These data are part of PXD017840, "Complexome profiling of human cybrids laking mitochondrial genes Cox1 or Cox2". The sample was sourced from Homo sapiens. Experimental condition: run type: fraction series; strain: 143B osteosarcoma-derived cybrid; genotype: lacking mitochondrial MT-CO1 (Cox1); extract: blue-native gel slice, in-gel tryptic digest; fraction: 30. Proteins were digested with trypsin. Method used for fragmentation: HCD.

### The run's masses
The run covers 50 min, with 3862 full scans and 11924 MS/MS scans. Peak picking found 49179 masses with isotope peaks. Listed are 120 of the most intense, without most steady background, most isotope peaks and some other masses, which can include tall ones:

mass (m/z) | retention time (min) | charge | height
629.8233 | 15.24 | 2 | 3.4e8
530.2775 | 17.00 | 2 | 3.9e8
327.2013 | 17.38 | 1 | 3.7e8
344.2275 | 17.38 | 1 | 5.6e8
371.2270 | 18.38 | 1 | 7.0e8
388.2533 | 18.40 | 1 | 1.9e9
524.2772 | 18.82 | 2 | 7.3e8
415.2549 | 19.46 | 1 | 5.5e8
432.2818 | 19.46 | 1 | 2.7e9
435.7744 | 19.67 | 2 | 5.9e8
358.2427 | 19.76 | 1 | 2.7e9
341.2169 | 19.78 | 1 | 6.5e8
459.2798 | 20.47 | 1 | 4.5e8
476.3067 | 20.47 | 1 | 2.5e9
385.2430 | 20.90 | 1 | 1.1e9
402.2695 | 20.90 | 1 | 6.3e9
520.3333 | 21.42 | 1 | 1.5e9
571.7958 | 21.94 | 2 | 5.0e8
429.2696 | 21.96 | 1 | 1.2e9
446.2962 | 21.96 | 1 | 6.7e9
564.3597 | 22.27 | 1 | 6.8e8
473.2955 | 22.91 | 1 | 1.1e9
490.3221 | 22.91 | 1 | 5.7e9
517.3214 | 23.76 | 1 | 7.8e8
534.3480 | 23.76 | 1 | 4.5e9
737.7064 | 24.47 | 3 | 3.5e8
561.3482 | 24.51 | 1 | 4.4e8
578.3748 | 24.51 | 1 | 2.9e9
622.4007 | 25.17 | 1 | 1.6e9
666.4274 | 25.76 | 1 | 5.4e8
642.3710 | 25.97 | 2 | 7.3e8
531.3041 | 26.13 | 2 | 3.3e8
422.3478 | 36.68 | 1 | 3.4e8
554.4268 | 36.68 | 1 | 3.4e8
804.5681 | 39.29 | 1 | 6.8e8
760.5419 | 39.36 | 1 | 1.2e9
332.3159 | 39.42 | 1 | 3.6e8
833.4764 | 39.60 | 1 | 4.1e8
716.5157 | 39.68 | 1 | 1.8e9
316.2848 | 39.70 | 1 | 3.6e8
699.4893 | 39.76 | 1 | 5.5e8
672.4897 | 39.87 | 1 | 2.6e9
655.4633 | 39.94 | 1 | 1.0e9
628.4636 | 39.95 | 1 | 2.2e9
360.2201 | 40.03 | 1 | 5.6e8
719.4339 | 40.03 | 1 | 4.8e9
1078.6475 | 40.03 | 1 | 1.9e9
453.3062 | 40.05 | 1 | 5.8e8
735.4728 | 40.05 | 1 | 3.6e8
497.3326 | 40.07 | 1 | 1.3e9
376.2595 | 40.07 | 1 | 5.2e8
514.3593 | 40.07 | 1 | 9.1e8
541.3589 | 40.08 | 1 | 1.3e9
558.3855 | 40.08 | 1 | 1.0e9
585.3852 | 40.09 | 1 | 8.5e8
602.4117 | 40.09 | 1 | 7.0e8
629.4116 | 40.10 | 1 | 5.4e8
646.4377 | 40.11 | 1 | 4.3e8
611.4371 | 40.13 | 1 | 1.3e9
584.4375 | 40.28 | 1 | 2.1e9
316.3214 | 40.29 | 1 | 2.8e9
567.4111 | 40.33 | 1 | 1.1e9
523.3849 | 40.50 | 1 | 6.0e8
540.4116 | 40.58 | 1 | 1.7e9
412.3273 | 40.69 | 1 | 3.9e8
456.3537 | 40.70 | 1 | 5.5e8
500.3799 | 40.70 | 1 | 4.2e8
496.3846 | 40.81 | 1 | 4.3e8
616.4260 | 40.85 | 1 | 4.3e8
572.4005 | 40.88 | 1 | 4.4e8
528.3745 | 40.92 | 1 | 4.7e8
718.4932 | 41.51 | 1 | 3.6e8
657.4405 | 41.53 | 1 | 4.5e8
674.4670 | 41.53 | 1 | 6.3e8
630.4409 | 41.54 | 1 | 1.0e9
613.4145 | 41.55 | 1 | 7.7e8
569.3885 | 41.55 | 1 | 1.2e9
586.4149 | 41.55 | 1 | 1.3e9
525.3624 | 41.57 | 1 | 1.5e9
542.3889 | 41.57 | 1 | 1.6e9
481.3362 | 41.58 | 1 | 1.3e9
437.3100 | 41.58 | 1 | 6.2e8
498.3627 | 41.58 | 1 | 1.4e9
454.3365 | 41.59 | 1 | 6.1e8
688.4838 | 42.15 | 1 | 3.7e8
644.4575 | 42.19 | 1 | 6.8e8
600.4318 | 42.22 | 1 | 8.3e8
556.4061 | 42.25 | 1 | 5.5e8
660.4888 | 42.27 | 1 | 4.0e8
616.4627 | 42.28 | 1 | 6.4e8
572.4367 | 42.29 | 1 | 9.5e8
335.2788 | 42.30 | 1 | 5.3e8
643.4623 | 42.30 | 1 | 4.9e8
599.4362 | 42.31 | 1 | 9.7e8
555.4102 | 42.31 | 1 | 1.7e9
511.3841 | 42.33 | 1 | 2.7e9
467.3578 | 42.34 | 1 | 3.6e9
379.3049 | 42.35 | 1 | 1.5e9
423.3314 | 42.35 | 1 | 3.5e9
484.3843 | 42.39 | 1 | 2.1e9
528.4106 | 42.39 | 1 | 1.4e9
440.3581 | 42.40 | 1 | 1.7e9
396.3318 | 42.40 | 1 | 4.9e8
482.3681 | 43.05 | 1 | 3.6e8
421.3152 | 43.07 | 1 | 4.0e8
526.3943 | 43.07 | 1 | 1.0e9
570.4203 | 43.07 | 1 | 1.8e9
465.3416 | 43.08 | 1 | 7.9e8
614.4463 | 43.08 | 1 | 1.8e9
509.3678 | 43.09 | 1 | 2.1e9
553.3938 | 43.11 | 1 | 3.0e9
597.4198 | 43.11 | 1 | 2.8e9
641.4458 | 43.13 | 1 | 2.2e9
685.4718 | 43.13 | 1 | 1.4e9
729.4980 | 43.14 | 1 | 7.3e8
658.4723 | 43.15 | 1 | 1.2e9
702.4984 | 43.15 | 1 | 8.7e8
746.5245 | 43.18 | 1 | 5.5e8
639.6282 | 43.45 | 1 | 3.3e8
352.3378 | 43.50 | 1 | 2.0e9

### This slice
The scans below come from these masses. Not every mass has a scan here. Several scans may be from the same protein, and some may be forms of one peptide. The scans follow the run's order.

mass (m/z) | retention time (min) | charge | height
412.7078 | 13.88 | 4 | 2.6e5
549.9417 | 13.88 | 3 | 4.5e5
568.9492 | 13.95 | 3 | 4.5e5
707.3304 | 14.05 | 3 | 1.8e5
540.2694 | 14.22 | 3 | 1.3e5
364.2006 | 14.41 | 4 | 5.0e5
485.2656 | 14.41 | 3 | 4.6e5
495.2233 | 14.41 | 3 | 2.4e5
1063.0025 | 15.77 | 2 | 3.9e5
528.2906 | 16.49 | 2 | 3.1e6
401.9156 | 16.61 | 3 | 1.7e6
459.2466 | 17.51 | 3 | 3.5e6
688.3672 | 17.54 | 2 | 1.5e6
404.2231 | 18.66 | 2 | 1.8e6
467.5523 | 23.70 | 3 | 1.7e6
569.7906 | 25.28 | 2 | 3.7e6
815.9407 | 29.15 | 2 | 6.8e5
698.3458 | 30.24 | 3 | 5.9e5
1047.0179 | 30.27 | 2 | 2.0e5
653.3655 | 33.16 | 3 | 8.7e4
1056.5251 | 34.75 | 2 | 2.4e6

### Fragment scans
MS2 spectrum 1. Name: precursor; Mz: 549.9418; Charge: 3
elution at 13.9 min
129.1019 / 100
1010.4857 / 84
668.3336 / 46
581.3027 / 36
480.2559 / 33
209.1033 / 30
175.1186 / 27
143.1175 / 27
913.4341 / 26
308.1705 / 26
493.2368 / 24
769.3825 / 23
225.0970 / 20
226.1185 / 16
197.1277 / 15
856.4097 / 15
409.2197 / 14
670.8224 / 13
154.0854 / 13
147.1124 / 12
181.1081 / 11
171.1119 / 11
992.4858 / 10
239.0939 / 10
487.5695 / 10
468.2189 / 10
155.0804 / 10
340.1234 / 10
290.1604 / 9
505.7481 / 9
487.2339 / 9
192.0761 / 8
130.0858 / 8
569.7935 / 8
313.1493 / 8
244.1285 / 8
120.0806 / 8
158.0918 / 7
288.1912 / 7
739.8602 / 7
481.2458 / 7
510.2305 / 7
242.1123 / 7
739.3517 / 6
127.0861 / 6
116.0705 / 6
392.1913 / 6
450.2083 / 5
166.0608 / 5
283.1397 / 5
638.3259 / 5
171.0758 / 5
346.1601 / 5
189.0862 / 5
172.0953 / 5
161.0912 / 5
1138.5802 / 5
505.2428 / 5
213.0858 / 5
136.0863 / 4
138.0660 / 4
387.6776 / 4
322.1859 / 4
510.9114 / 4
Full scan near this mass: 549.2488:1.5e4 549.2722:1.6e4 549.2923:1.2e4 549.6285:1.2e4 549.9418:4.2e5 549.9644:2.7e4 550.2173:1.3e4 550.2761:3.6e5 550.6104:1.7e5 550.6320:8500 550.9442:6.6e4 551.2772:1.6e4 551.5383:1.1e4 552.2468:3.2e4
Candidate sequences:
#1 VAHSDKPGSTSTASFR - 0.99
Source protein: Vesicle-associated membrane protein-associated protein A (VAPA, Q9P0L0)
Annotated peaks:
129.1019 / 100 [unassigned]
1010.4857 / 84 [y10]
668.3336 / 46 [y6]
581.3027 / 36 [y5]
480.2559 / 33 [y4]
209.1033 / 30 [int(AH)]
175.1186 / 27 [y1]
143.1175 / 27 [a2]
913.4341 / 26 [y9]
308.1705 / 26 [b3]
493.2368 / 24 [y14^3]
769.3825 / 23 [y7]
225.0970 / 20 [int(HS)]
226.1185 / 16 [unassigned]
197.1277 / 15 [unassigned]
856.4097 / 15 [y8]
409.2197 / 14 [y3]
670.8224 / 13 [y13^2]
154.0854 / 13 [unassigned]
147.1124 / 12 [unassigned]
181.1081 / 11 [int(AH-CO)]
171.1119 / 11 [b2]
992.4858 / 10 [unassigned]
239.0939 / 10 [unassigned]
487.5695 / 10 [unassigned]
468.2189 / 10 [int(HSDK)]
155.0804 / 10 [int(PG)]
340.1234 / 10 [int(HSD)]
290.1604 / 9 [b3-H2O]
505.7481 / 9 [y10^2]
487.2339 / 9 [unassigned]
192.0761 / 8 [unassigned]
130.0858 / 8 [unassigned]
569.7935 / 8 [y11^2]
313.1493 / 8 [unassigned]
244.1285 / 8 [int(DK)]
120.0806 / 8 [imm. F]
158.0918 / 7 [y1-NH3]
288.1912 / 7 [unassigned]
739.8602 / 7 [y14^2 isotope]
481.2458 / 7 [unassigned]
510.2305 / 7 [b5]
242.1123 / 7 [int(PGS)]
739.3517 / 6 [y14^2]
127.0861 / 6 [int(PG-CO)]
116.0705 / 6 [unassigned]
392.1913 / 6 [y3-NH3]
450.2083 / 5 [unassigned]
166.0608 / 5 [unassigned]
283.1397 / 5 [unassigned]
638.3259 / 5 [b6]
171.0758 / 5 [int(ST-H2O)]
346.1601 / 5 [unassigned]
189.0862 / 5 [int(ST)]
172.0953 / 5 [unassigned]
161.0912 / 5 [int(ST-CO)]
1138.5802 / 5 [y11]
505.2428 / 5 [unassigned]
213.0858 / 5 [unassigned]
136.0863 / 4 [unassigned]
138.0660 / 4 [unassigned]
387.6776 / 4 [unassigned]
322.1859 / 4 [y2]
510.9114 / 4 [unassigned]

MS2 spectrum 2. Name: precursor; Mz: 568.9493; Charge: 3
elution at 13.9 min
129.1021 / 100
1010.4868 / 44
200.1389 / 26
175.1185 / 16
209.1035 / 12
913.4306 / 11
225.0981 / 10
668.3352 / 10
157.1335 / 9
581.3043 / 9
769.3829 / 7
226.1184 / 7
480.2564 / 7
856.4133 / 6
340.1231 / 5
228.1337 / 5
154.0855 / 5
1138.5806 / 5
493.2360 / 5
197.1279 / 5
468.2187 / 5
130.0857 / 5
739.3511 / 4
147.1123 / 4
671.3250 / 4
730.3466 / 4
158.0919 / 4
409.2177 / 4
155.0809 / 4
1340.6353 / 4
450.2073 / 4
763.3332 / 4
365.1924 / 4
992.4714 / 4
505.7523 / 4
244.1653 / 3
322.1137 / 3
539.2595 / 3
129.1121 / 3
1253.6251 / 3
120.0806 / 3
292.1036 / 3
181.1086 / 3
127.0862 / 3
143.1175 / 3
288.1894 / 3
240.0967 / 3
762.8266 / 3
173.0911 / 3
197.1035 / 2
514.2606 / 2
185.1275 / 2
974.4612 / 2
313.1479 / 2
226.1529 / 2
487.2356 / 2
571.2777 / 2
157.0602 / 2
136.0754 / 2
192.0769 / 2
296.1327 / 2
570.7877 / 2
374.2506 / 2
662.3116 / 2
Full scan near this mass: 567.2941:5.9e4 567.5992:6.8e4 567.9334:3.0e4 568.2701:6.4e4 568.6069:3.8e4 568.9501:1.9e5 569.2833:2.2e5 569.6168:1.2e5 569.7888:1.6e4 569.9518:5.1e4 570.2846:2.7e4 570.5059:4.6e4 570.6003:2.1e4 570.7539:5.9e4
Against scan 1, this peptide measures about 57.02 Da heavier. Shared peaks include that scan's y7, y8, y9, y10, y10^2, y11, y14^2 and y14^3. Shifted by that mass: that scan's b2 to 228.1337, b3 to 365.1924.
Candidate sequences:
#1 [+57.0215]-VAHSDKPGSTSTASFR - 0.70
#2 other - 0.30
Source protein: Vesicle-associated membrane protein-associated protein A (VAPA, Q9P0L0), if the peptide is right
Annotated peaks:
129.1021 / 100 [a1]
1010.4868 / 44 [y10]
200.1389 / 26 [a2]
175.1185 / 16 [y1]
209.1035 / 12 [int(AH)]
913.4306 / 11 [y9]
225.0981 / 10 [int(HS)]
668.3352 / 10 [y6]
157.1335 / 9 [unassigned]
581.3043 / 9 [y5]
769.3829 / 7 [y7]
226.1184 / 7 [unassigned]
480.2564 / 7 [y4]
856.4133 / 6 [y8]
340.1231 / 5 [int(HSD)]
228.1337 / 5 [b2]
154.0855 / 5 [unassigned]
1138.5806 / 5 [y11]
493.2360 / 5 [y14^3]
197.1279 / 5 [unassigned]
468.2187 / 5 [int(HSDK)]
130.0857 / 5 [unassigned]
739.3511 / 4 [y14^2]
147.1123 / 4 [unassigned]
671.3250 / 4 [unassigned]
730.3466 / 4 [y14-H2O^2]
158.0919 / 4 [y1-NH3]
409.2177 / 4 [y3]
155.0809 / 4 [int(PG)]
1340.6353 / 4 [y13]
450.2073 / 4 [unassigned]
763.3332 / 4 [unassigned]
365.1924 / 4 [b3]
992.4714 / 4 [y10-H2O]
505.7523 / 4 [y10^2]
244.1653 / 3 [unassigned]
322.1137 / 3 [int(HSD-H2O)]
539.2595 / 3 [unassigned]
129.1121 / 3 [imm. R]
1253.6251 / 3 [unassigned]
120.0806 / 3 [imm. F]
292.1036 / 3 [unassigned]
181.1086 / 3 [int(AH-CO)]
127.0862 / 3 [int(PG-CO)]
143.1175 / 3 [unassigned]
288.1894 / 3 [unassigned]
240.0967 / 3 [unassigned]
762.8266 / 3 [unassigned]
173.0911 / 3 [int(TA)]
197.1035 / 2 [int(HS-CO)]
514.2606 / 2 [unassigned]
185.1275 / 2 [unassigned]
974.4612 / 2 [unassigned]
313.1479 / 2 [unassigned]
226.1529 / 2 [int(KP)]
487.2356 / 2 [unassigned]
571.2777 / 2 [unassigned]
157.0602 / 2 [unassigned]
136.0754 / 2 [unassigned]
192.0769 / 2 [unassigned]
296.1327 / 2 [int(AHS)]
570.7877 / 2 [unassigned]
374.2506 / 2 [unassigned]
662.3116 / 2 [y13-NH3^2]

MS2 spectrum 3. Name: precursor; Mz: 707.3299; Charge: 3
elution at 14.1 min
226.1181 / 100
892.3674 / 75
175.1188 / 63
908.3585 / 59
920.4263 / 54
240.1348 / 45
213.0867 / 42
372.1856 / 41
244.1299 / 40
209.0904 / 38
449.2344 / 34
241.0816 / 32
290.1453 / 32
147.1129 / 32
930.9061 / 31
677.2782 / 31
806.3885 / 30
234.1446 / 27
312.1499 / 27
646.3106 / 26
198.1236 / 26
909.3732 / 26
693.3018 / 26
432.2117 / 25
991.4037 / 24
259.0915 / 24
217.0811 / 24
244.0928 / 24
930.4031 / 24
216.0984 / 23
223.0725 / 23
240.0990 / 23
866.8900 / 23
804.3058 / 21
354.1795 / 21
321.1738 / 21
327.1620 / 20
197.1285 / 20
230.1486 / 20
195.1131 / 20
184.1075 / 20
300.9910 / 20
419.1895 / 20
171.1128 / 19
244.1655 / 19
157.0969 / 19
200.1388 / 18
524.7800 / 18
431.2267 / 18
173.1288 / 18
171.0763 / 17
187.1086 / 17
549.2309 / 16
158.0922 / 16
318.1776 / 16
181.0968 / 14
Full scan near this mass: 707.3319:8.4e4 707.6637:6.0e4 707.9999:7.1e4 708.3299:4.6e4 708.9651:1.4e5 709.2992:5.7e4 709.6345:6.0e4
Candidate sequences:
#1 DKQQAEENEKNLEDQSSK - 0.99
Source protein: Raftlin (RFTN1, Q14699)
Annotated peaks:
226.1181 / 100 [b2-H2O]
892.3674 / 75 [unassigned]
175.1188 / 63 [unassigned]
908.3585 / 59 [unassigned]
920.4263 / 54 [y8]
240.1348 / 45 [unassigned]
213.0867 / 42 [unassigned]
372.1856 / 41 [b3]
244.1299 / 40 [b2]
209.0904 / 38 [unassigned]
449.2344 / 34 [y4]
241.0816 / 32 [unassigned]
290.1453 / 32 [unassigned]
147.1129 / 32 [y1]
930.9061 / 31 [y16-NH3^2 isotope]
677.2782 / 31 [unassigned]
806.3885 / 30 [y7]
234.1446 / 27 [y2]
312.1499 / 27 [unassigned]
646.3106 / 26 [y11^2]
198.1236 / 26 [unassigned]
909.3732 / 26 [unassigned]
693.3018 / 26 [y6]
432.2117 / 25 [y4-NH3]
991.4037 / 24 [unassigned]
259.0915 / 24 [unassigned]
217.0811 / 24 [unassigned]
244.0928 / 24 [unassigned]
930.4031 / 24 [y16-NH3^2]
216.0984 / 23 [unassigned]
223.0725 / 23 [unassigned]
240.0990 / 23 [unassigned]
866.8900 / 23 [unassigned]
804.3058 / 21 [unassigned]
354.1795 / 21 [b3-H2O]
321.1738 / 21 [y3]
327.1620 / 20 [unassigned]
197.1285 / 20 [unassigned]
230.1486 / 20 [unassigned]
195.1131 / 20 [unassigned]
184.1075 / 20 [unassigned]
300.9910 / 20 [unassigned]
419.1895 / 20 [unassigned]
171.1128 / 19 [unassigned]
244.1655 / 19 [unassigned]
157.0969 / 19 [unassigned]
200.1388 / 18 [unassigned]
524.7800 / 18 [unassigned]
431.2267 / 18 [y4-H2O]
173.1288 / 18 [unassigned]
171.0763 / 17 [unassigned]
187.1086 / 17 [unassigned]
549.2309 / 16 [unassigned]
158.0922 / 16 [unassigned]
318.1776 / 16 [unassigned]
181.0968 / 14 [unassigned]

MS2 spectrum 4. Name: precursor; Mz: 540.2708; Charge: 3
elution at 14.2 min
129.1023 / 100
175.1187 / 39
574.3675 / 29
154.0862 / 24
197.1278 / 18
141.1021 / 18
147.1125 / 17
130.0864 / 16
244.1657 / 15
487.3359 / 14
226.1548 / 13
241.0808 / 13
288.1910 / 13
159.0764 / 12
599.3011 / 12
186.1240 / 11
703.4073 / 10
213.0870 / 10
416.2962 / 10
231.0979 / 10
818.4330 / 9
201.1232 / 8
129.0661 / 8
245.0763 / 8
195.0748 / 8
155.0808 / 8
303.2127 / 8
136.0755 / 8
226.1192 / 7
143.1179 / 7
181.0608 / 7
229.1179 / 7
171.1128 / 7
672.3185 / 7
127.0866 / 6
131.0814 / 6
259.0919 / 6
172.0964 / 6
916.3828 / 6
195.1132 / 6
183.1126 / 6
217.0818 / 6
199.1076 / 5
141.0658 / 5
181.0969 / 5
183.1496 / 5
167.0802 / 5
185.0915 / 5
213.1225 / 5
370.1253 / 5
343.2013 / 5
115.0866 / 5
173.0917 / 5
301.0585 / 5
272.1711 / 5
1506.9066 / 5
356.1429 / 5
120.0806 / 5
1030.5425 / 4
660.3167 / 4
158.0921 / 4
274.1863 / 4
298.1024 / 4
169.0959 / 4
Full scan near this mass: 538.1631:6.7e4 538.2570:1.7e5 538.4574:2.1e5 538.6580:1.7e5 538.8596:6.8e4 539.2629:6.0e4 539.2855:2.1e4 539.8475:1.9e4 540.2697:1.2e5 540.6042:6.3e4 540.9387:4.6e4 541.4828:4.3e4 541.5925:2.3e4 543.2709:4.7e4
Candidate sequences:
#1 KVEE[+57.0215]EEDESALKR - 0.25
#2 KVEEE[+57.0215]EDESALKR - 0.25
#3 KVE[+57.0215]EEEDESALKR - 0.25
#4 [+57.0215]-KVEEEEDESALKR - 0.10
#5 other - 0.15
The peaks do not settle the modification site.
Source protein: DNA replication licensing factor MCM6 (MCM6, Q14566), if the peptide is right
Annotated peaks, taking the likeliest candidate:
129.1023 / 100 [unassigned]
175.1187 / 39 [y1]
574.3675 / 29 [y5]
154.0862 / 24 [unassigned]
197.1278 / 18 [unassigned]
141.1021 / 18 [unassigned]
147.1125 / 17 [unassigned]
130.0864 / 16 [unassigned]
244.1657 / 15 [unassigned]
487.3359 / 14 [y4]
226.1548 / 13 [unassigned]
241.0808 / 13 [unassigned]
288.1910 / 13 [unassigned]
159.0764 / 12 [unassigned]
599.3011 / 12 [unassigned]
186.1240 / 11 [unassigned]
703.4073 / 10 [y6]
213.0870 / 10 [unassigned]
416.2962 / 10 [y3]
231.0979 / 10 [unassigned]
818.4330 / 9 [y7]
201.1232 / 8 [unassigned]
129.0661 / 8 [unassigned]
245.0763 / 8 [unassigned]
195.0748 / 8 [unassigned]
155.0808 / 8 [unassigned]
303.2127 / 8 [y2]
136.0755 / 8 [unassigned]
226.1192 / 7 [unassigned]
143.1179 / 7 [unassigned]
181.0608 / 7 [unassigned]
229.1179 / 7 [unassigned]
171.1128 / 7 [unassigned]
672.3185 / 7 [b5]
127.0866 / 6 [unassigned]
131.0814 / 6 [unassigned]
259.0919 / 6 [unassigned]
172.0964 / 6 [unassigned]
916.3828 / 6 [b7]
195.1132 / 6 [unassigned]
183.1126 / 6 [unassigned]
217.0818 / 6 [unassigned]
199.1076 / 5 [unassigned]
141.0658 / 5 [unassigned]
181.0969 / 5 [unassigned]
183.1496 / 5 [unassigned]
167.0802 / 5 [unassigned]
185.0915 / 5 [unassigned]
213.1225 / 5 [unassigned]
370.1253 / 5 [unassigned]
343.2013 / 5 [y6-H2O^2]
115.0866 / 5 [unassigned]
173.0917 / 5 [unassigned]
301.0585 / 5 [unassigned]
272.1711 / 5 [unassigned]
1506.9066 / 5 [unassigned]
356.1429 / 5 [unassigned]
120.0806 / 5 [unassigned]
1030.5425 / 4 [unassigned]
660.3167 / 4 [unassigned]
158.0921 / 4 [y1-NH3]
274.1863 / 4 [unassigned]
298.1024 / 4 [unassigned]
169.0959 / 4 [unassigned]

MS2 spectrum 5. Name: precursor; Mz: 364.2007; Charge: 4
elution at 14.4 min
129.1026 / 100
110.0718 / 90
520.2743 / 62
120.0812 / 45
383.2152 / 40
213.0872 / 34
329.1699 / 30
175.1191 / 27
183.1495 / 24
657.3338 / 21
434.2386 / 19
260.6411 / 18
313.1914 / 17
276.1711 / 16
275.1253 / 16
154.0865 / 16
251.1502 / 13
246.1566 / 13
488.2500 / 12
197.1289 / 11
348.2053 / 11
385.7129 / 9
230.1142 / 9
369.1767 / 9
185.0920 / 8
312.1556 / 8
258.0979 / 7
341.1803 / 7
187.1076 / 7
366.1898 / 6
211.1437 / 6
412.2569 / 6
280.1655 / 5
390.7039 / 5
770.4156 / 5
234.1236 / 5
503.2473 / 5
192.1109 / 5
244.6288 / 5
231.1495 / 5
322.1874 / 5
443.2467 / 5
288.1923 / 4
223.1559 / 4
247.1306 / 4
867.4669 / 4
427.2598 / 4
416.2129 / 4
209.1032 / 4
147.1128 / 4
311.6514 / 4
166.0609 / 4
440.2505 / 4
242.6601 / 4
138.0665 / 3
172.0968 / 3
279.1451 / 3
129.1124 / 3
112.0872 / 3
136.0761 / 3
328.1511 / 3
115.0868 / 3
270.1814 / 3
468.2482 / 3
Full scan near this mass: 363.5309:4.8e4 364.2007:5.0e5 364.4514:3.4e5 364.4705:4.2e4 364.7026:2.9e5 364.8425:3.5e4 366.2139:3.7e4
Candidate sequences:
#1 FKPDVPLHHHAR - 0.99
Source protein: Intermembrane lipid transfer protein VPS13A (VPS13A, Q96RL7)
Annotated peaks:
129.1026 / 100 [unassigned]
110.0718 / 90 [imm. H]
520.2743 / 62 [y4]
120.0812 / 45 [imm. F]
383.2152 / 40 [y3]
213.0872 / 34 [int(PD)]
329.1699 / 30 [y5^2]
175.1191 / 27 [y1]
183.1495 / 24 [int(PL-CO)]
657.3338 / 21 [y5]
434.2386 / 19 [y7^2]
260.6411 / 18 [y4^2]
313.1914 / 17 [unassigned]
276.1711 / 16 [b2]
275.1253 / 16 [int(HH)]
154.0865 / 16 [unassigned]
251.1502 / 13 [int(LH)]
246.1566 / 13 [y2]
488.2500 / 12 [b4]
197.1289 / 11 [int(VP)]
348.2053 / 11 [int(PLH)]
385.7129 / 9 [y6^2]
230.1142 / 9 [unassigned]
369.1767 / 9 [unassigned]
185.0920 / 8 [int(PD-CO)]
312.1556 / 8 [int(PDV)]
258.0979 / 7 [unassigned]
341.1803 / 7 [int(KPD)]
187.1076 / 7 [unassigned]
366.1898 / 6 [y3-NH3]
211.1437 / 6 [int(PL)]
412.2569 / 6 [unassigned]
280.1655 / 5 [unassigned]
390.7039 / 5 [unassigned]
770.4156 / 5 [y6]
234.1236 / 5 [unassigned]
503.2473 / 5 [y4-NH3]
192.1109 / 5 [y3^2]
244.6288 / 5 [b4^2]
231.1495 / 5 [unassigned]
322.1874 / 5 [unassigned]
443.2467 / 5 [unassigned]
288.1923 / 4 [unassigned]
223.1559 / 4 [int(LH-CO)]
247.1306 / 4 [int(HH-CO)]
867.4669 / 4 [y7]
427.2598 / 4 [unassigned]
416.2129 / 4 [unassigned]
209.1032 / 4 [int(HA)]
147.1128 / 4 [unassigned]
311.6514 / 4 [unassigned]
166.0609 / 4 [unassigned]
440.2505 / 4 [int(KPDV)]
242.6601 / 4 [unassigned]
138.0665 / 3 [unassigned]
172.0968 / 3 [unassigned]
279.1451 / 3 [unassigned]
129.1124 / 3 [imm. R]
112.0872 / 3 [imm. R-NH3]
136.0761 / 3 [unassigned]
328.1511 / 3 [unassigned]
115.0868 / 3 [unassigned]
270.1814 / 3 [unassigned]
468.2482 / 3 [unassigned]

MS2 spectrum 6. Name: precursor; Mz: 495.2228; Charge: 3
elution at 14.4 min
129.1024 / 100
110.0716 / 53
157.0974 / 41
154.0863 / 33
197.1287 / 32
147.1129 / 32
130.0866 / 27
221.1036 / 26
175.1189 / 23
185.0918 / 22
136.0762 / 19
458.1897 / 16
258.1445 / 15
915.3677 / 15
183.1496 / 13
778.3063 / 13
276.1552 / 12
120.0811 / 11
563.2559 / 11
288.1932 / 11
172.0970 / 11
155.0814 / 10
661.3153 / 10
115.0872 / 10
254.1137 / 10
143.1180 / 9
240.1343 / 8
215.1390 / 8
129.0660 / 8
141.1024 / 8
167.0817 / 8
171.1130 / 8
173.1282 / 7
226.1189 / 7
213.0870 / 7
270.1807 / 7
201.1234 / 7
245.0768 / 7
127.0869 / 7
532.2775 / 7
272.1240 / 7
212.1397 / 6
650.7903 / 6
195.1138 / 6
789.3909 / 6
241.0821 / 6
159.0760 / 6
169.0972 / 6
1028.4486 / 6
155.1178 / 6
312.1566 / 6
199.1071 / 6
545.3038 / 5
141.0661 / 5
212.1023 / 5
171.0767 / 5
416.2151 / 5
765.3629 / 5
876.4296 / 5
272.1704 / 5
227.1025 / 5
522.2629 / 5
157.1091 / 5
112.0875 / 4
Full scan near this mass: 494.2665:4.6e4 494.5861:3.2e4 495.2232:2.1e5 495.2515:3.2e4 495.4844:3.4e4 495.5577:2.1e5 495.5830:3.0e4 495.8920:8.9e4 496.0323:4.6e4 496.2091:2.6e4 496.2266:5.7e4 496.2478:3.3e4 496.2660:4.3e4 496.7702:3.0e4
Candidate sequences:
#1 SPSSPIHEEDEEK - 0.99
Source protein: E3 ubiquitin-protein ligase MGRN1 (MGRN1, O60291)
Annotated peaks:
129.1024 / 100 [y1-H2O]
110.0716 / 53 [imm. H]
157.0974 / 41 [a2]
154.0863 / 33 [unassigned]
197.1287 / 32 [unassigned]
147.1129 / 32 [y1]
130.0866 / 27 [y1-NH3]
221.1036 / 26 [unassigned]
175.1189 / 23 [unassigned]
185.0918 / 22 [b2]
136.0762 / 19 [unassigned]
458.1897 / 16 [y7^2]
258.1445 / 15 [y2-H2O]
915.3677 / 15 [y7]
183.1496 / 13 [unassigned]
778.3063 / 13 [y6]
276.1552 / 12 [y2]
120.0811 / 11 [unassigned]
563.2559 / 11 [y9^2]
288.1932 / 11 [unassigned]
172.0970 / 11 [unassigned]
155.0814 / 10 [unassigned]
661.3153 / 10 [unassigned]
115.0872 / 10 [unassigned]
254.1137 / 10 [b3-H2O]
143.1180 / 9 [unassigned]
240.1343 / 8 [unassigned]
215.1390 / 8 [unassigned]
129.0660 / 8 [unassigned]
141.1024 / 8 [unassigned]
167.0817 / 8 [b2-H2O]
171.1130 / 8 [unassigned]
173.1282 / 7 [unassigned]
226.1189 / 7 [unassigned]
213.0870 / 7 [unassigned]
270.1807 / 7 [unassigned]
201.1234 / 7 [unassigned]
245.0768 / 7 [unassigned]
127.0869 / 7 [unassigned]
532.2775 / 7 [unassigned]
272.1240 / 7 [b3]
212.1397 / 6 [unassigned]
650.7903 / 6 [unassigned]
195.1138 / 6 [unassigned]
789.3909 / 6 [unassigned]
241.0821 / 6 [unassigned]
159.0760 / 6 [unassigned]
169.0972 / 6 [unassigned]
1028.4486 / 6 [y8]
155.1178 / 6 [unassigned]
312.1566 / 6 [unassigned]
199.1071 / 6 [unassigned]
545.3038 / 5 [unassigned]
141.0661 / 5 [unassigned]
212.1023 / 5 [unassigned]
171.0767 / 5 [unassigned]
416.2151 / 5 [unassigned]
765.3629 / 5 [unassigned]
876.4296 / 5 [unassigned]
272.1704 / 5 [unassigned]
227.1025 / 5 [unassigned]
522.2629 / 5 [unassigned]
157.1091 / 5 [unassigned]
112.0875 / 4 [unassigned]

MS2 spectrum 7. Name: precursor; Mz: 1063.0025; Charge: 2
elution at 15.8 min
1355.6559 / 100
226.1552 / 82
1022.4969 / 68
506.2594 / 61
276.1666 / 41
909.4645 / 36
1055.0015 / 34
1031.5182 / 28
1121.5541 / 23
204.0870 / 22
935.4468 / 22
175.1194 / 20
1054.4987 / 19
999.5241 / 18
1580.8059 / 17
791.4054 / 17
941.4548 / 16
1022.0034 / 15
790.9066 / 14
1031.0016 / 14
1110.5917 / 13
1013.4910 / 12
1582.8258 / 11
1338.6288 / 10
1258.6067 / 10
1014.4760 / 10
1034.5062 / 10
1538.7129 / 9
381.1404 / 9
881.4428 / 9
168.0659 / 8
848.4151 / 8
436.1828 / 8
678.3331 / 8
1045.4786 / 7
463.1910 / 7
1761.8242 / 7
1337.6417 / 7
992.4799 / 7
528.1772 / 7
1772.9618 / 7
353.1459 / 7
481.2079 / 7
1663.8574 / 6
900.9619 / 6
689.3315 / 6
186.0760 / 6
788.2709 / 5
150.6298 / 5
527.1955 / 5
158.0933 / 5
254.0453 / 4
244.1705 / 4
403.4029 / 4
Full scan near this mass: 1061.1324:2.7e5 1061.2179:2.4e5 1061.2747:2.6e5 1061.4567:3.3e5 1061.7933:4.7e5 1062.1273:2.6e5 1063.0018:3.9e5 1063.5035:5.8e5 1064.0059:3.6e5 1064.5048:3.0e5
Candidate sequences:
#1 QDGPM[+15.9949]PKPHSVSLNDTETR - 0.99
Source protein: Vesicle-associated membrane protein-associated protein A (VAPA, Q9P0L0)
Annotated peaks:
1355.6559 / 100 [y12]
226.1552 / 82 [int(PK)]
1022.4969 / 68 [unassigned]
506.2594 / 61 [y4]
276.1666 / 41 [y2]
909.4645 / 36 [y17-CH4SO^2]
1055.0015 / 34 [p-NH3^2 isotope]
1031.5182 / 28 [unassigned]
1121.5541 / 23 [y10]
204.0870 / 22 [unassigned]
935.4468 / 22 [y8]
175.1194 / 20 [y1]
1054.4987 / 19 [p-NH3^2]
999.5241 / 18 [unassigned]
1580.8059 / 17 [y14]
791.4054 / 17 [y14^2 isotope]
941.4548 / 16 [y17^2]
1022.0034 / 15 [unassigned]
790.9066 / 14 [y14^2]
1031.0016 / 14 [p-CH4SO^2]
1110.5917 / 13 [unassigned]
1013.4910 / 12 [unassigned]
1582.8258 / 11 [unassigned]
1338.6288 / 10 [y12-NH3]
1258.6067 / 10 [y11]
1014.4760 / 10 [unassigned]
1034.5062 / 10 [y9]
1538.7129 / 9 [unassigned]
381.1404 / 9 [b4-NH3]
881.4428 / 9 [unassigned]
168.0659 / 8 [unassigned]
848.4151 / 8 [y7]
436.1828 / 8 [unassigned]
678.3331 / 8 [y12^2]
1045.4786 / 7 [unassigned]
463.1910 / 7 [unassigned]
1761.8242 / 7 [unassigned]
1337.6417 / 7 [y12-H2O]
992.4799 / 7 [unassigned]
528.1772 / 7 [b5-NH3]
1772.9618 / 7 [unassigned]
353.1459 / 7 [unassigned]
481.2079 / 7 [b5-CH4SO]
1663.8574 / 6 [unassigned]
900.9619 / 6 [unassigned]
689.3315 / 6 [unassigned]
186.0760 / 6 [unassigned]
788.2709 / 5 [unassigned]
150.6298 / 5 [unassigned]
527.1955 / 5 [b5-H2O]
158.0933 / 5 [y1-NH3]
254.0453 / 4 [unassigned]
244.1705 / 4 [unassigned]
403.4029 / 4 [unassigned]

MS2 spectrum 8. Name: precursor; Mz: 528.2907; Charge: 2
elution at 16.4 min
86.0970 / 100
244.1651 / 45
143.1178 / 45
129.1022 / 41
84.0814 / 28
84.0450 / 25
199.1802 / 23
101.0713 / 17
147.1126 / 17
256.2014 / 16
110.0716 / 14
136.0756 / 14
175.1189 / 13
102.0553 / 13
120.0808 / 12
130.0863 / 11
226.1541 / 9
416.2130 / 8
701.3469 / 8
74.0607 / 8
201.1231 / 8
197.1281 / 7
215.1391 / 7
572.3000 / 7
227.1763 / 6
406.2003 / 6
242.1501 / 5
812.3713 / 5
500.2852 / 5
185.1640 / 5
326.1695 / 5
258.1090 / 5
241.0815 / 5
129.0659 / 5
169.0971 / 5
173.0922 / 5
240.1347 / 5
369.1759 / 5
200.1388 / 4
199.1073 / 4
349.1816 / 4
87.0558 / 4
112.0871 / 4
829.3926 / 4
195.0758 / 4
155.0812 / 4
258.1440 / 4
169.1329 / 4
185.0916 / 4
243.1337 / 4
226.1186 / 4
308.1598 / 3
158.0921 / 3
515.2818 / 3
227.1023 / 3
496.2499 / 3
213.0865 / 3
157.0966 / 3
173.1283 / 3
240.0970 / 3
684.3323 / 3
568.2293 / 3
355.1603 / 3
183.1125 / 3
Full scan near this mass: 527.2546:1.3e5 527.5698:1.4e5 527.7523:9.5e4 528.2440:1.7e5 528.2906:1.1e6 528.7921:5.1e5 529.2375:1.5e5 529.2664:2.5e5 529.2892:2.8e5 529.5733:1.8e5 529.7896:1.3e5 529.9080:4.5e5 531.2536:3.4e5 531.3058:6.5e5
Candidate sequences:
#1 ILQEGVD[+57.0215]PK - 0.90
Source protein: Trifunctional enzyme subunit alpha, mitochondrial (HADHA, P40939)
Annotated peaks:
86.0970 / 100 [imm. L/I]
244.1651 / 45 [y2]
143.1178 / 45 [unassigned]
129.1022 / 41 [y1-H2O]
84.0814 / 28 [imm. K-NH3]
84.0450 / 25 [imm. E-H2O]
199.1802 / 23 [a2]
101.0713 / 17 [imm. Q]
147.1126 / 17 [y1]
256.2014 / 16 [unassigned]
110.0716 / 14 [unassigned]
136.0756 / 14 [unassigned]
175.1189 / 13 [unassigned]
102.0553 / 13 [imm. E]
120.0808 / 12 [unassigned]
130.0863 / 11 [y1-NH3]
226.1541 / 9 [y2-H2O]
416.2130 / 8 [y3]
701.3469 / 8 [y6]
74.0607 / 8 [unassigned]
201.1231 / 8 [unassigned]
197.1281 / 7 [unassigned]
215.1391 / 7 [unassigned]
572.3000 / 7 [y5]
227.1763 / 6 [b2]
406.2003 / 6 [y7-H2O^2]
242.1501 / 5 [unassigned]
812.3713 / 5 [y7-NH3]
500.2852 / 5 [unassigned]
185.1640 / 5 [unassigned]
326.1695 / 5 [unassigned]
258.1090 / 5 [unassigned]
241.0815 / 5 [unassigned]
129.0659 / 5 [unassigned]
169.0971 / 5 [unassigned]
173.0922 / 5 [unassigned]
240.1347 / 5 [unassigned]
369.1759 / 5 [int(VD[+57.0215]P)]
200.1388 / 4 [unassigned]
199.1073 / 4 [unassigned]
349.1816 / 4 [unassigned]
87.0558 / 4 [unassigned]
112.0871 / 4 [unassigned]
829.3926 / 4 [unassigned]
195.0758 / 4 [unassigned]
155.0812 / 4 [unassigned]
258.1440 / 4 [y4^2]
169.1329 / 4 [unassigned]
185.0916 / 4 [unassigned]
243.1337 / 4 [unassigned]
226.1186 / 4 [unassigned]
308.1598 / 3 [unassigned]
158.0921 / 3 [unassigned]
515.2818 / 3 [y4]
227.1023 / 3 [unassigned]
496.2499 / 3 [unassigned]
213.0865 / 3 [unassigned]
157.0966 / 3 [unassigned]
173.1283 / 3 [unassigned]
240.0970 / 3 [unassigned]
684.3323 / 3 [unassigned]
568.2293 / 3 [unassigned]
355.1603 / 3 [unassigned]
183.1125 / 3 [unassigned]

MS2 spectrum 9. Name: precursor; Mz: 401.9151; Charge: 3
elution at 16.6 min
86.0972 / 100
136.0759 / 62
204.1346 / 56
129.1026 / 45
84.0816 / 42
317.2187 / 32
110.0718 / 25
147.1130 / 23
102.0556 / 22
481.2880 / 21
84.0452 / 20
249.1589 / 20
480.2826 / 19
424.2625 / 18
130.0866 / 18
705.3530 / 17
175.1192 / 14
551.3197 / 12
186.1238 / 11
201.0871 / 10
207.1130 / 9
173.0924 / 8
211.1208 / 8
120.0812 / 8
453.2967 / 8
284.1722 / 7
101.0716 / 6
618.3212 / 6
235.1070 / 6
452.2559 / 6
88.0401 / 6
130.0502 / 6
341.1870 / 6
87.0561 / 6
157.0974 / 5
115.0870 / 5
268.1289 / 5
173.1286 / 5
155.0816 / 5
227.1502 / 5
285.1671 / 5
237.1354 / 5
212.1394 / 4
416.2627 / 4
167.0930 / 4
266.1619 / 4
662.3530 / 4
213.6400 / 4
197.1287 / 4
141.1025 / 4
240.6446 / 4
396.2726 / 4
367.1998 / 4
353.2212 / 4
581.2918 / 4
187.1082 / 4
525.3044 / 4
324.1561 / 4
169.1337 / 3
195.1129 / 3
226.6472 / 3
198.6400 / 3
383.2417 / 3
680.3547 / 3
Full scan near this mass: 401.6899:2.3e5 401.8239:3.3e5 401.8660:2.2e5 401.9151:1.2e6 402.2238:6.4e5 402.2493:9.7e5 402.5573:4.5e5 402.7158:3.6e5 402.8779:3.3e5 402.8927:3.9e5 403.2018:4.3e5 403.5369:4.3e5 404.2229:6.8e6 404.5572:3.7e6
Candidate sequences: no peptide assigned

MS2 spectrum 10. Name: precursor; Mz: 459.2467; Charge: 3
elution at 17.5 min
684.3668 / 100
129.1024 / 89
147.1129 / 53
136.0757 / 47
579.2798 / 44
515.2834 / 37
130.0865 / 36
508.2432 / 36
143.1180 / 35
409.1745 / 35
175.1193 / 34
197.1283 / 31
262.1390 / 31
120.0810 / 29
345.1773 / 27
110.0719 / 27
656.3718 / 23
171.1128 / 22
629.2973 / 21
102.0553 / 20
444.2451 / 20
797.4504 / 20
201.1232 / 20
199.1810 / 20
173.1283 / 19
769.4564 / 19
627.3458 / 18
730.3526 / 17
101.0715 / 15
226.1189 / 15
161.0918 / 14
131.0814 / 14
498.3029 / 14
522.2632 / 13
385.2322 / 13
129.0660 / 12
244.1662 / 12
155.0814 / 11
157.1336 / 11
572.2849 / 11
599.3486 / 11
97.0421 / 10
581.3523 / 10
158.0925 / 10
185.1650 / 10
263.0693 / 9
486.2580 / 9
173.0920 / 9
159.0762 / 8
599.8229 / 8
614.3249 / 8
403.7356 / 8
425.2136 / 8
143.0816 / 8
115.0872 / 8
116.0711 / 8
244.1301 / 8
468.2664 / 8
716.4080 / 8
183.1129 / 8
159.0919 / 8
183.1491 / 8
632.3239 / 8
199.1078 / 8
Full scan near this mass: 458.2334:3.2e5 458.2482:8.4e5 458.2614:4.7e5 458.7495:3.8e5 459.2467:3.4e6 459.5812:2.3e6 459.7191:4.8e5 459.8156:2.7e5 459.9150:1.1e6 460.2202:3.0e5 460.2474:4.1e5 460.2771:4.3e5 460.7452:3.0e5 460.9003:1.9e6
Candidate sequences:
#1 LIRDEGLAVM[+15.9949]DK - 0.99
Source protein: Aspartyl/asparaginyl beta-hydroxylase (ASPH, Q12797)
Annotated peaks:
684.3668 / 100 [b6]
129.1024 / 89 [y1-H2O]
147.1129 / 53 [y1]
136.0757 / 47 [unassigned]
579.2798 / 44 [y5]
515.2834 / 37 [y5-CH4SO]
130.0865 / 36 [y1-NH3]
508.2432 / 36 [y4]
143.1180 / 35 [unassigned]
409.1745 / 35 [y3]
175.1193 / 34 [unassigned]
197.1283 / 31 [unassigned]
262.1390 / 31 [y2]
120.0810 / 29 [unassigned]
345.1773 / 27 [y3-CH4SO]
110.0719 / 27 [unassigned]
656.3718 / 23 [a6]
171.1128 / 22 [unassigned]
629.2973 / 21 [unassigned]
102.0553 / 20 [imm. E]
444.2451 / 20 [y4-CH4SO]
797.4504 / 20 [b7]
201.1232 / 20 [unassigned]
199.1810 / 20 [a2]
173.1283 / 19 [unassigned]
769.4564 / 19 [a7]
627.3458 / 18 [b5]
730.3526 / 17 [unassigned]
101.0715 / 15 [unassigned]
226.1189 / 15 [unassigned]
161.0918 / 14 [unassigned]
131.0814 / 14 [unassigned]
498.3029 / 14 [b4]
522.2632 / 13 [unassigned]
385.2322 / 13 [unassigned]
129.0660 / 12 [unassigned]
244.1662 / 12 [unassigned]
155.0814 / 11 [unassigned]
157.1336 / 11 [unassigned]
572.2849 / 11 [unassigned]
599.3486 / 11 [a5]
97.0421 / 10 [unassigned]
581.3523 / 10 [unassigned]
158.0925 / 10 [unassigned]
185.1650 / 10 [unassigned]
263.0693 / 9 [unassigned]
486.2580 / 9 [unassigned]
173.0920 / 9 [unassigned]
159.0762 / 8 [unassigned]
599.8229 / 8 [unassigned]
614.3249 / 8 [unassigned]
403.7356 / 8 [unassigned]
425.2136 / 8 [unassigned]
143.0816 / 8 [unassigned]
115.0872 / 8 [unassigned]
116.0711 / 8 [unassigned]
244.1301 / 8 [y2-H2O]
468.2664 / 8 [unassigned]
716.4080 / 8 [unassigned]
183.1129 / 8 [unassigned]
159.0919 / 8 [unassigned]
183.1491 / 8 [unassigned]
632.3239 / 8 [unassigned]
199.1078 / 8 [unassigned]

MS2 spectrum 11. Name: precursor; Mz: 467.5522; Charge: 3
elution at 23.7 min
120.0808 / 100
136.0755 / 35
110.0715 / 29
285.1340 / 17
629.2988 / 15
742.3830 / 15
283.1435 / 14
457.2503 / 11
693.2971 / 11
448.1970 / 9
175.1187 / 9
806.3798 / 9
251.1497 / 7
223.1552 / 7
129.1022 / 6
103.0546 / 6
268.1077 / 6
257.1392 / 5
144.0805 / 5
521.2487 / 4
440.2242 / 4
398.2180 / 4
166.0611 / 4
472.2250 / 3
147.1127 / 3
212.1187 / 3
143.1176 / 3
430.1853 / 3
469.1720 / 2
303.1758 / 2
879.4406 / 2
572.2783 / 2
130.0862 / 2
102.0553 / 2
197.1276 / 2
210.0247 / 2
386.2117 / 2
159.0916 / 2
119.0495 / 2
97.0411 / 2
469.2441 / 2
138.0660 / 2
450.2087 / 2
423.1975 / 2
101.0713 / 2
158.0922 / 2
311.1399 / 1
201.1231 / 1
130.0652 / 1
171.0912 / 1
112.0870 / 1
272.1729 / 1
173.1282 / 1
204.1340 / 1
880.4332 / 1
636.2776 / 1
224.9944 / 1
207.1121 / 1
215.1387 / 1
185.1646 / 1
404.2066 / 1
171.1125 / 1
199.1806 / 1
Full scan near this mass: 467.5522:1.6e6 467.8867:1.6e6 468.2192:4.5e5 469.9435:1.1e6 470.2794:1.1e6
Candidate sequences:
#1 FYFHLGDAM[+15.9949]QR - 0.99
Source protein: Aspartyl/asparaginyl beta-hydroxylase (ASPH, Q12797)
Annotated peaks:
120.0808 / 100 [imm. F]
136.0755 / 35 [imm. Y]
110.0715 / 29 [imm. H]
285.1340 / 17 [int(FH)]
629.2988 / 15 [y6-CH4SO]
742.3830 / 15 [y7-CH4SO]
283.1435 / 14 [a2]
457.2503 / 11 [y4-CH4SO]
693.2971 / 11 [y6]
448.1970 / 9 [int(YFH)]
175.1187 / 9 [y1]
806.3798 / 9 [y7]
251.1497 / 7 [int(HL)]
223.1552 / 7 [int(HL-CO)]
129.1022 / 6 [unassigned]
103.0546 / 6 [unassigned]
268.1077 / 6 [unassigned]
257.1392 / 5 [int(FH-CO)]
144.0805 / 5 [unassigned]
521.2487 / 4 [y4]
440.2242 / 4 [y8-CH4SO^2]
398.2180 / 4 [int(FHL)]
166.0611 / 4 [unassigned]
472.2250 / 3 [y8^2]
147.1127 / 3 [unassigned]
212.1187 / 3 [unassigned]
143.1176 / 3 [int(LG-CO)]
430.1853 / 3 [unassigned]
469.1720 / 2 [unassigned]
303.1758 / 2 [y2]
879.4406 / 2 [y8-CH4SO]
572.2783 / 2 [y5-CH4SO]
130.0862 / 2 [unassigned]
102.0553 / 2 [unassigned]
197.1276 / 2 [unassigned]
210.0247 / 2 [unassigned]
386.2117 / 2 [y3-CH4SO]
159.0916 / 2 [unassigned]
119.0495 / 2 [unassigned]
97.0411 / 2 [unassigned]
469.2441 / 2 [unassigned]
138.0660 / 2 [unassigned]
450.2087 / 2 [y3]
423.1975 / 2 [int(HLGD)]
101.0713 / 2 [imm. Q]
158.0922 / 2 [y1-NH3]
311.1399 / 1 [b2]
201.1231 / 1 [unassigned]
130.0652 / 1 [unassigned]
171.0912 / 1 [unassigned]
112.0870 / 1 [imm. R-NH3]
272.1729 / 1 [unassigned]
173.1282 / 1 [unassigned]
204.1340 / 1 [unassigned]
880.4332 / 1 [unassigned]
636.2776 / 1 [y5]
224.9944 / 1 [unassigned]
207.1121 / 1 [unassigned]
215.1387 / 1 [unassigned]
185.1646 / 1 [unassigned]
404.2066 / 1 [unassigned]
171.1125 / 1 [int(LG)]
199.1806 / 1 [unassigned]

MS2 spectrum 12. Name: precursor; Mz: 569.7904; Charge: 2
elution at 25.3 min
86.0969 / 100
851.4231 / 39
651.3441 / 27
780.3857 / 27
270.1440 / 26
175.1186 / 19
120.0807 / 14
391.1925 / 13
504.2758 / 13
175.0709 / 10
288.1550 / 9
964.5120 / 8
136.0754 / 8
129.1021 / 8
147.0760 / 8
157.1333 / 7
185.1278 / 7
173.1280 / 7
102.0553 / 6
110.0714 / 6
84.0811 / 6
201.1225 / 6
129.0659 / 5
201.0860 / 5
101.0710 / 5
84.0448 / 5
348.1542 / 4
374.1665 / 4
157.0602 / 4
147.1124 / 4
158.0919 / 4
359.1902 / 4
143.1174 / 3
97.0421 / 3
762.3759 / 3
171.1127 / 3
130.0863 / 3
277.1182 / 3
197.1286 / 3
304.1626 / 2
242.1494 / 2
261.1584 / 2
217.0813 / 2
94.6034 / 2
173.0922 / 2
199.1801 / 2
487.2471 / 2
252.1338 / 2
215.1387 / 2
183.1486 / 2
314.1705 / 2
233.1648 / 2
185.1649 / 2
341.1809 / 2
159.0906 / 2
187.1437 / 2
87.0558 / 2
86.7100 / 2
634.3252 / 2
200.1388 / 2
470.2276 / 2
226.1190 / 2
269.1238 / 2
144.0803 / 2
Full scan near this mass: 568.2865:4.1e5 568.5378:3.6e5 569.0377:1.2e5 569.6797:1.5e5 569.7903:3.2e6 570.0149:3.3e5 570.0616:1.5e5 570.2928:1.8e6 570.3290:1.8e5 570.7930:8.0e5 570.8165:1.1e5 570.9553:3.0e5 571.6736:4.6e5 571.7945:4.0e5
Candidate sequences:
#1 SSLAEFISER - 0.99
Source protein: GPI-anchor transamidase component PIGU (PIGU, Q9H490)
Annotated peaks:
86.0969 / 100 [imm. L/I]
851.4231 / 39 [y7]
651.3441 / 27 [y5]
780.3857 / 27 [y6]
270.1440 / 26 [b3-H2O]
175.1186 / 19 [y1]
120.0807 / 14 [imm. F]
391.1925 / 13 [y3]
504.2758 / 13 [y4]
175.0709 / 10 [b2]
288.1550 / 9 [b3]
964.5120 / 8 [y8]
136.0754 / 8 [unassigned]
129.1021 / 8 [unassigned]
147.0760 / 8 [a2]
157.1333 / 7 [int(LA-CO)]
185.1278 / 7 [int(LA)]
173.1280 / 7 [int(SL-CO)]
102.0553 / 6 [imm. E]
110.0714 / 6 [unassigned]
84.0811 / 6 [unassigned]
201.1225 / 6 [int(SL)]
129.0659 / 5 [unassigned]
201.0860 / 5 [int(AE)]
101.0710 / 5 [unassigned]
84.0448 / 5 [imm. E-H2O]
348.1542 / 4 [int(AEF)]
374.1665 / 4 [y3-NH3]
157.0602 / 4 [b2-H2O]
147.1124 / 4 [unassigned]
158.0919 / 4 [y1-NH3]
359.1902 / 4 [b4]
143.1174 / 3 [unassigned]
97.0421 / 3 [unassigned]
762.3759 / 3 [y6-H2O]
171.1127 / 3 [unassigned]
130.0863 / 3 [unassigned]
277.1182 / 3 [int(EF)]
197.1286 / 3 [unassigned]
304.1626 / 2 [y2]
242.1494 / 2 [unassigned]
261.1584 / 2 [int(FI)]
217.0813 / 2 [int(SE)]
94.6034 / 2 [unassigned]
173.0922 / 2 [int(AE-CO)]
199.1801 / 2 [unassigned]
487.2471 / 2 [y4-NH3]
252.1338 / 2 [unassigned]
215.1387 / 2 [unassigned]
183.1486 / 2 [unassigned]
314.1705 / 2 [int(LAE)]
233.1648 / 2 [int(FI-CO)]
185.1649 / 2 [unassigned]
341.1809 / 2 [b4-H2O]
159.0906 / 2 [unassigned]
187.1437 / 2 [unassigned]
87.0558 / 2 [unassigned]
86.7100 / 2 [unassigned]
634.3252 / 2 [unassigned]
200.1388 / 2 [unassigned]
470.2276 / 2 [b5-H2O]
226.1190 / 2 [unassigned]
269.1238 / 2 [unassigned]
144.0803 / 2 [unassigned]

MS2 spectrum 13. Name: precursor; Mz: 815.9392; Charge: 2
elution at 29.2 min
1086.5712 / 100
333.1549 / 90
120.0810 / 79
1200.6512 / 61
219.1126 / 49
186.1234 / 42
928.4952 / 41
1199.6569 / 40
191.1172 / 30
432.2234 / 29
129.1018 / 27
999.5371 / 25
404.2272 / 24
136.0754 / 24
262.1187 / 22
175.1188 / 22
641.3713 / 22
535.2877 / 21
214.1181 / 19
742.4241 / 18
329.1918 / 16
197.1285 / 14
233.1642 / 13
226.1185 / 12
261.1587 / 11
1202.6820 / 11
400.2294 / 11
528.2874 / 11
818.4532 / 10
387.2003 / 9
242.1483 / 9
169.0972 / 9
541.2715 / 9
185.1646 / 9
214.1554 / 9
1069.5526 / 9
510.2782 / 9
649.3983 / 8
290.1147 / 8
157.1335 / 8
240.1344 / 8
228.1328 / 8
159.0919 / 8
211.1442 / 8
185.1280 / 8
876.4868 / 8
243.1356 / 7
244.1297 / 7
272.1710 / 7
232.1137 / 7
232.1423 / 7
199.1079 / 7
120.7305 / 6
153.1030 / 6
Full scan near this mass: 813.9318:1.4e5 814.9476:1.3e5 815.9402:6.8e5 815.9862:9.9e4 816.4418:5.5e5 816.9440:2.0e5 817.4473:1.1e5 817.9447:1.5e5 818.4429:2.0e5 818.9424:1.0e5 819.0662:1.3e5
Candidate sequences:
#1 AFNVISAWTLQAGPR - 0.99
Source protein: Metalloreductase STEAP3 (STEAP3, Q658P3)
Annotated peaks:
1086.5712 / 100 [y10]
333.1549 / 90 [b3]
120.0810 / 79 [imm. F]
1200.6512 / 61 [unassigned]
219.1126 / 49 [b2]
186.1234 / 42 [int(NV-CO)]
928.4952 / 41 [y8]
1199.6569 / 40 [y11]
191.1172 / 30 [a2]
432.2234 / 29 [b4]
129.1018 / 27 [unassigned]
999.5371 / 25 [y9]
404.2272 / 24 [a4]
136.0754 / 24 [unassigned]
262.1187 / 22 [int(FN)]
175.1188 / 22 [y1]
641.3713 / 22 [y6]
535.2877 / 21 [unassigned]
214.1181 / 19 [int(NV)]
742.4241 / 18 [y7]
329.1918 / 16 [y3]
197.1285 / 14 [unassigned]
233.1642 / 13 [unassigned]
226.1185 / 12 [int(AGP)]
261.1587 / 11 [unassigned]
1202.6820 / 11 [unassigned]
400.2294 / 11 [y4]
528.2874 / 11 [y5]
818.4532 / 10 [unassigned]
387.2003 / 9 [unassigned]
242.1483 / 9 [int(LQ)]
169.0972 / 9 [unassigned]
541.2715 / 9 [unassigned]
185.1646 / 9 [unassigned]
214.1554 / 9 [int(LQ-CO)]
1069.5526 / 9 [unassigned]
510.2782 / 9 [unassigned]
649.3983 / 8 [unassigned]
290.1147 / 8 [unassigned]
157.1335 / 8 [unassigned]
240.1344 / 8 [unassigned]
228.1328 / 8 [unassigned]
159.0919 / 8 [imm. W]
211.1442 / 8 [unassigned]
185.1280 / 8 [unassigned]
876.4868 / 8 [unassigned]
243.1356 / 7 [unassigned]
244.1297 / 7 [unassigned]
272.1710 / 7 [y2]
232.1137 / 7 [unassigned]
232.1423 / 7 [unassigned]
199.1079 / 7 [unassigned]
120.7305 / 6 [unassigned]
153.1030 / 6 [unassigned]

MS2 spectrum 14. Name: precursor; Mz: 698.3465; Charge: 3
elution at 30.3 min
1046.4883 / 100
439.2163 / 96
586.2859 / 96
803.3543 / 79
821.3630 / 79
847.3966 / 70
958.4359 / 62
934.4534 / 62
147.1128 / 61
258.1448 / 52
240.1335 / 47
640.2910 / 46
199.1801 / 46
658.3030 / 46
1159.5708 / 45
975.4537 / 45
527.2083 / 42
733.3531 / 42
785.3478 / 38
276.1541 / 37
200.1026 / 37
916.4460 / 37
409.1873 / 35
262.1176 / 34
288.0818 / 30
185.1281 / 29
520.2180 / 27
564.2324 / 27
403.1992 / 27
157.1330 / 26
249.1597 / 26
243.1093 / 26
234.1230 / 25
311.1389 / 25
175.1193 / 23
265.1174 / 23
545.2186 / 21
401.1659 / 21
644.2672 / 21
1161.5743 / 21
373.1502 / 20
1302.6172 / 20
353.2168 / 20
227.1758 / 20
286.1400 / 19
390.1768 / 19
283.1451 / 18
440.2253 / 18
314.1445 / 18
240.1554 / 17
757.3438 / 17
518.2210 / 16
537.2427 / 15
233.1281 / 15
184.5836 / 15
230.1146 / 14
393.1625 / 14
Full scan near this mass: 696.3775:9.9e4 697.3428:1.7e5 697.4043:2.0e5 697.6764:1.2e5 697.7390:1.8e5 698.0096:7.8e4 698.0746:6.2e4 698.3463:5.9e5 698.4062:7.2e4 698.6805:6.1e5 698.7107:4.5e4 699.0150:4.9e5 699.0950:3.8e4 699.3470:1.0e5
Candidate sequences:
#1 EKDGDLYILAQNFFYEK - 0.99
Source protein: Heparan sulfate 2-O-sulfotransferase 1 (HS2ST1, Q7LGA3)
Annotated peaks:
1046.4883 / 100 [y8]
439.2163 / 96 [y3]
586.2859 / 96 [y4]
803.3543 / 79 [b7-H2O]
821.3630 / 79 [b7]
847.3966 / 70 [y6]
958.4359 / 62 [y7-NH3]
934.4534 / 62 [b8]
147.1128 / 61 [y1]
258.1448 / 52 [b2]
240.1335 / 47 [b2-H2O]
640.2910 / 46 [b6-H2O]
199.1801 / 46 [int(IL-CO)]
658.3030 / 46 [b6]
1159.5708 / 45 [y9]
975.4537 / 45 [y7]
527.2083 / 42 [b5-H2O]
733.3531 / 42 [y5]
785.3478 / 38 [unassigned]
276.1541 / 37 [y2]
200.1026 / 37 [int(AQ)]
916.4460 / 37 [b8-H2O]
409.1873 / 35 [int(NFF)]
262.1176 / 34 [int(NF)]
288.0818 / 30 [int(DGD)]
185.1281 / 29 [int(LA)]
520.2180 / 27 [unassigned]
564.2324 / 27 [unassigned]
403.1992 / 27 [unassigned]
157.1330 / 26 [int(LA-CO)]
249.1597 / 26 [unassigned]
243.1093 / 26 [int(QN)]
234.1230 / 25 [int(NF-CO)]
311.1389 / 25 [int(FY)]
175.1193 / 23 [unassigned]
265.1174 / 23 [unassigned]
545.2186 / 21 [b5]
401.1659 / 21 [int(DGDL)]
644.2672 / 21 [unassigned]
1161.5743 / 21 [unassigned]
373.1502 / 20 [unassigned]
1302.6172 / 20 [unassigned]
353.2168 / 20 [unassigned]
227.1758 / 20 [int(IL)]
286.1400 / 19 [int(GDL)]
390.1768 / 19 [int(QNF)]
283.1451 / 18 [int(FY-CO)]
440.2253 / 18 [unassigned]
314.1445 / 18 [int(AQN)]
240.1554 / 17 [unassigned]
757.3438 / 17 [unassigned]
518.2210 / 16 [unassigned]
537.2427 / 15 [int(QNFF)]
233.1281 / 15 [unassigned]
184.5836 / 15 [unassigned]
230.1146 / 14 [unassigned]
393.1625 / 14 [unassigned]

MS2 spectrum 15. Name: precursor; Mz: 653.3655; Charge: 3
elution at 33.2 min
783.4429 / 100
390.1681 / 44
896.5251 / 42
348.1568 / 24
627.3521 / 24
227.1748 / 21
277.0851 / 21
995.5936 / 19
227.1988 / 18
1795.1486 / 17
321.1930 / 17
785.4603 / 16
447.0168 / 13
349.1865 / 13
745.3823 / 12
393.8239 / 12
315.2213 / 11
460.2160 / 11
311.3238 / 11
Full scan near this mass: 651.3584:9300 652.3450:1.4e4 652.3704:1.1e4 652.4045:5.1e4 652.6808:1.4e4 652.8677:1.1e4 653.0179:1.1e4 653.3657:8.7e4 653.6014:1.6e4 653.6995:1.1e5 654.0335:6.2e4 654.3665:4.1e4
Candidate sequences:
#1 M[+15.9949]ELLIAFEVIGVTLHTR - 0.90
Source protein: Integrin alpha-3 (ITGA3, P26006)
Annotated peaks:
783.4429 / 100 [y7]
390.1681 / 44 [b3]
896.5251 / 42 [y8]
348.1568 / 24 [unassigned]
627.3521 / 24 [y5]
227.1748 / 21 [int(LL)]
277.0851 / 21 [b2]
995.5936 / 19 [y9]
227.1988 / 18 [unassigned]
1795.1486 / 17 [unassigned]
321.1930 / 17 [unassigned]
785.4603 / 16 [unassigned]
447.0168 / 13 [unassigned]
349.1865 / 13 [unassigned]
745.3823 / 12 [unassigned]
393.8239 / 12 [unassigned]
315.2213 / 11 [unassigned]
460.2160 / 11 [unassigned]
311.3238 / 11 [unassigned]

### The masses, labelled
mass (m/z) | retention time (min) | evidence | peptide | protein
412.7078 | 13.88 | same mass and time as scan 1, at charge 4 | VAHSDKPGSTSTASFR | VAPA
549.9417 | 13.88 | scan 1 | VAHSDKPGSTSTASFR | VAPA
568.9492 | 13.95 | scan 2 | [+57.0215]-VAHSDKPGSTSTASFR (uncertain) | VAPA, if the peptide is right
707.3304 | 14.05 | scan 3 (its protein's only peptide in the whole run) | DKQQAEENEKNLEDQSSK | RFTN1 (rests on one peptide)
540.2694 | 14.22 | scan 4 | KVEE[+57.0215]EEDESALKR (only a guess) | MCM6, if the peptide is right
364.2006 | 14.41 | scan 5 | FKPDVPLHHHAR | VPS13A
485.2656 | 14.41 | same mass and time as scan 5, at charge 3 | FKPDVPLHHHAR | VPS13A
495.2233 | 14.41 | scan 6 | SPSSPIHEEDEEK | MGRN1
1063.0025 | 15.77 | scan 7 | QDGPM[+15.9949]PKPHSVSLNDTETR | VAPA
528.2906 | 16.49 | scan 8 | ILQEGVD[+57.0215]PK | HADHA
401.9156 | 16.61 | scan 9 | unlabelled | -
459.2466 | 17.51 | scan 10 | LIRDEGLAVM[+15.9949]DK | ASPH
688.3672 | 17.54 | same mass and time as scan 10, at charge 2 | LIRDEGLAVM[+15.9949]DK | ASPH
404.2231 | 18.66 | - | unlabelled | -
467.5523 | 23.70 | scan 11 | FYFHLGDAM[+15.9949]QR | ASPH
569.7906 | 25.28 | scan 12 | SSLAEFISER | PIGU
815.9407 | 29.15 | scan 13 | AFNVISAWTLQAGPR | STEAP3
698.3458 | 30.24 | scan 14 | EKDGDLYILAQNFFYEK | HS2ST1
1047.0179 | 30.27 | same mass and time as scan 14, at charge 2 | EKDGDLYILAQNFFYEK | HS2ST1
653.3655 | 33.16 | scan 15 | M[+15.9949]ELLIAFEVIGVTLHTR | ITGA3
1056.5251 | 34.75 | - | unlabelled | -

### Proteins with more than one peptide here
- Scans 1 and 7: 2 peptides of Vesicle-associated membrane protein-associated protein A (VAPA, Q9P0L0). These scans cover residues 155-173 and 206-221 of its 249 residues. Scan 2 may belong here too.
- Scans 10 and 11: 2 peptides of Aspartyl/asparaginyl beta-hydroxylase (ASPH, Q12797). These scans cover residues 527-537 and 596-607 of its 758 residues.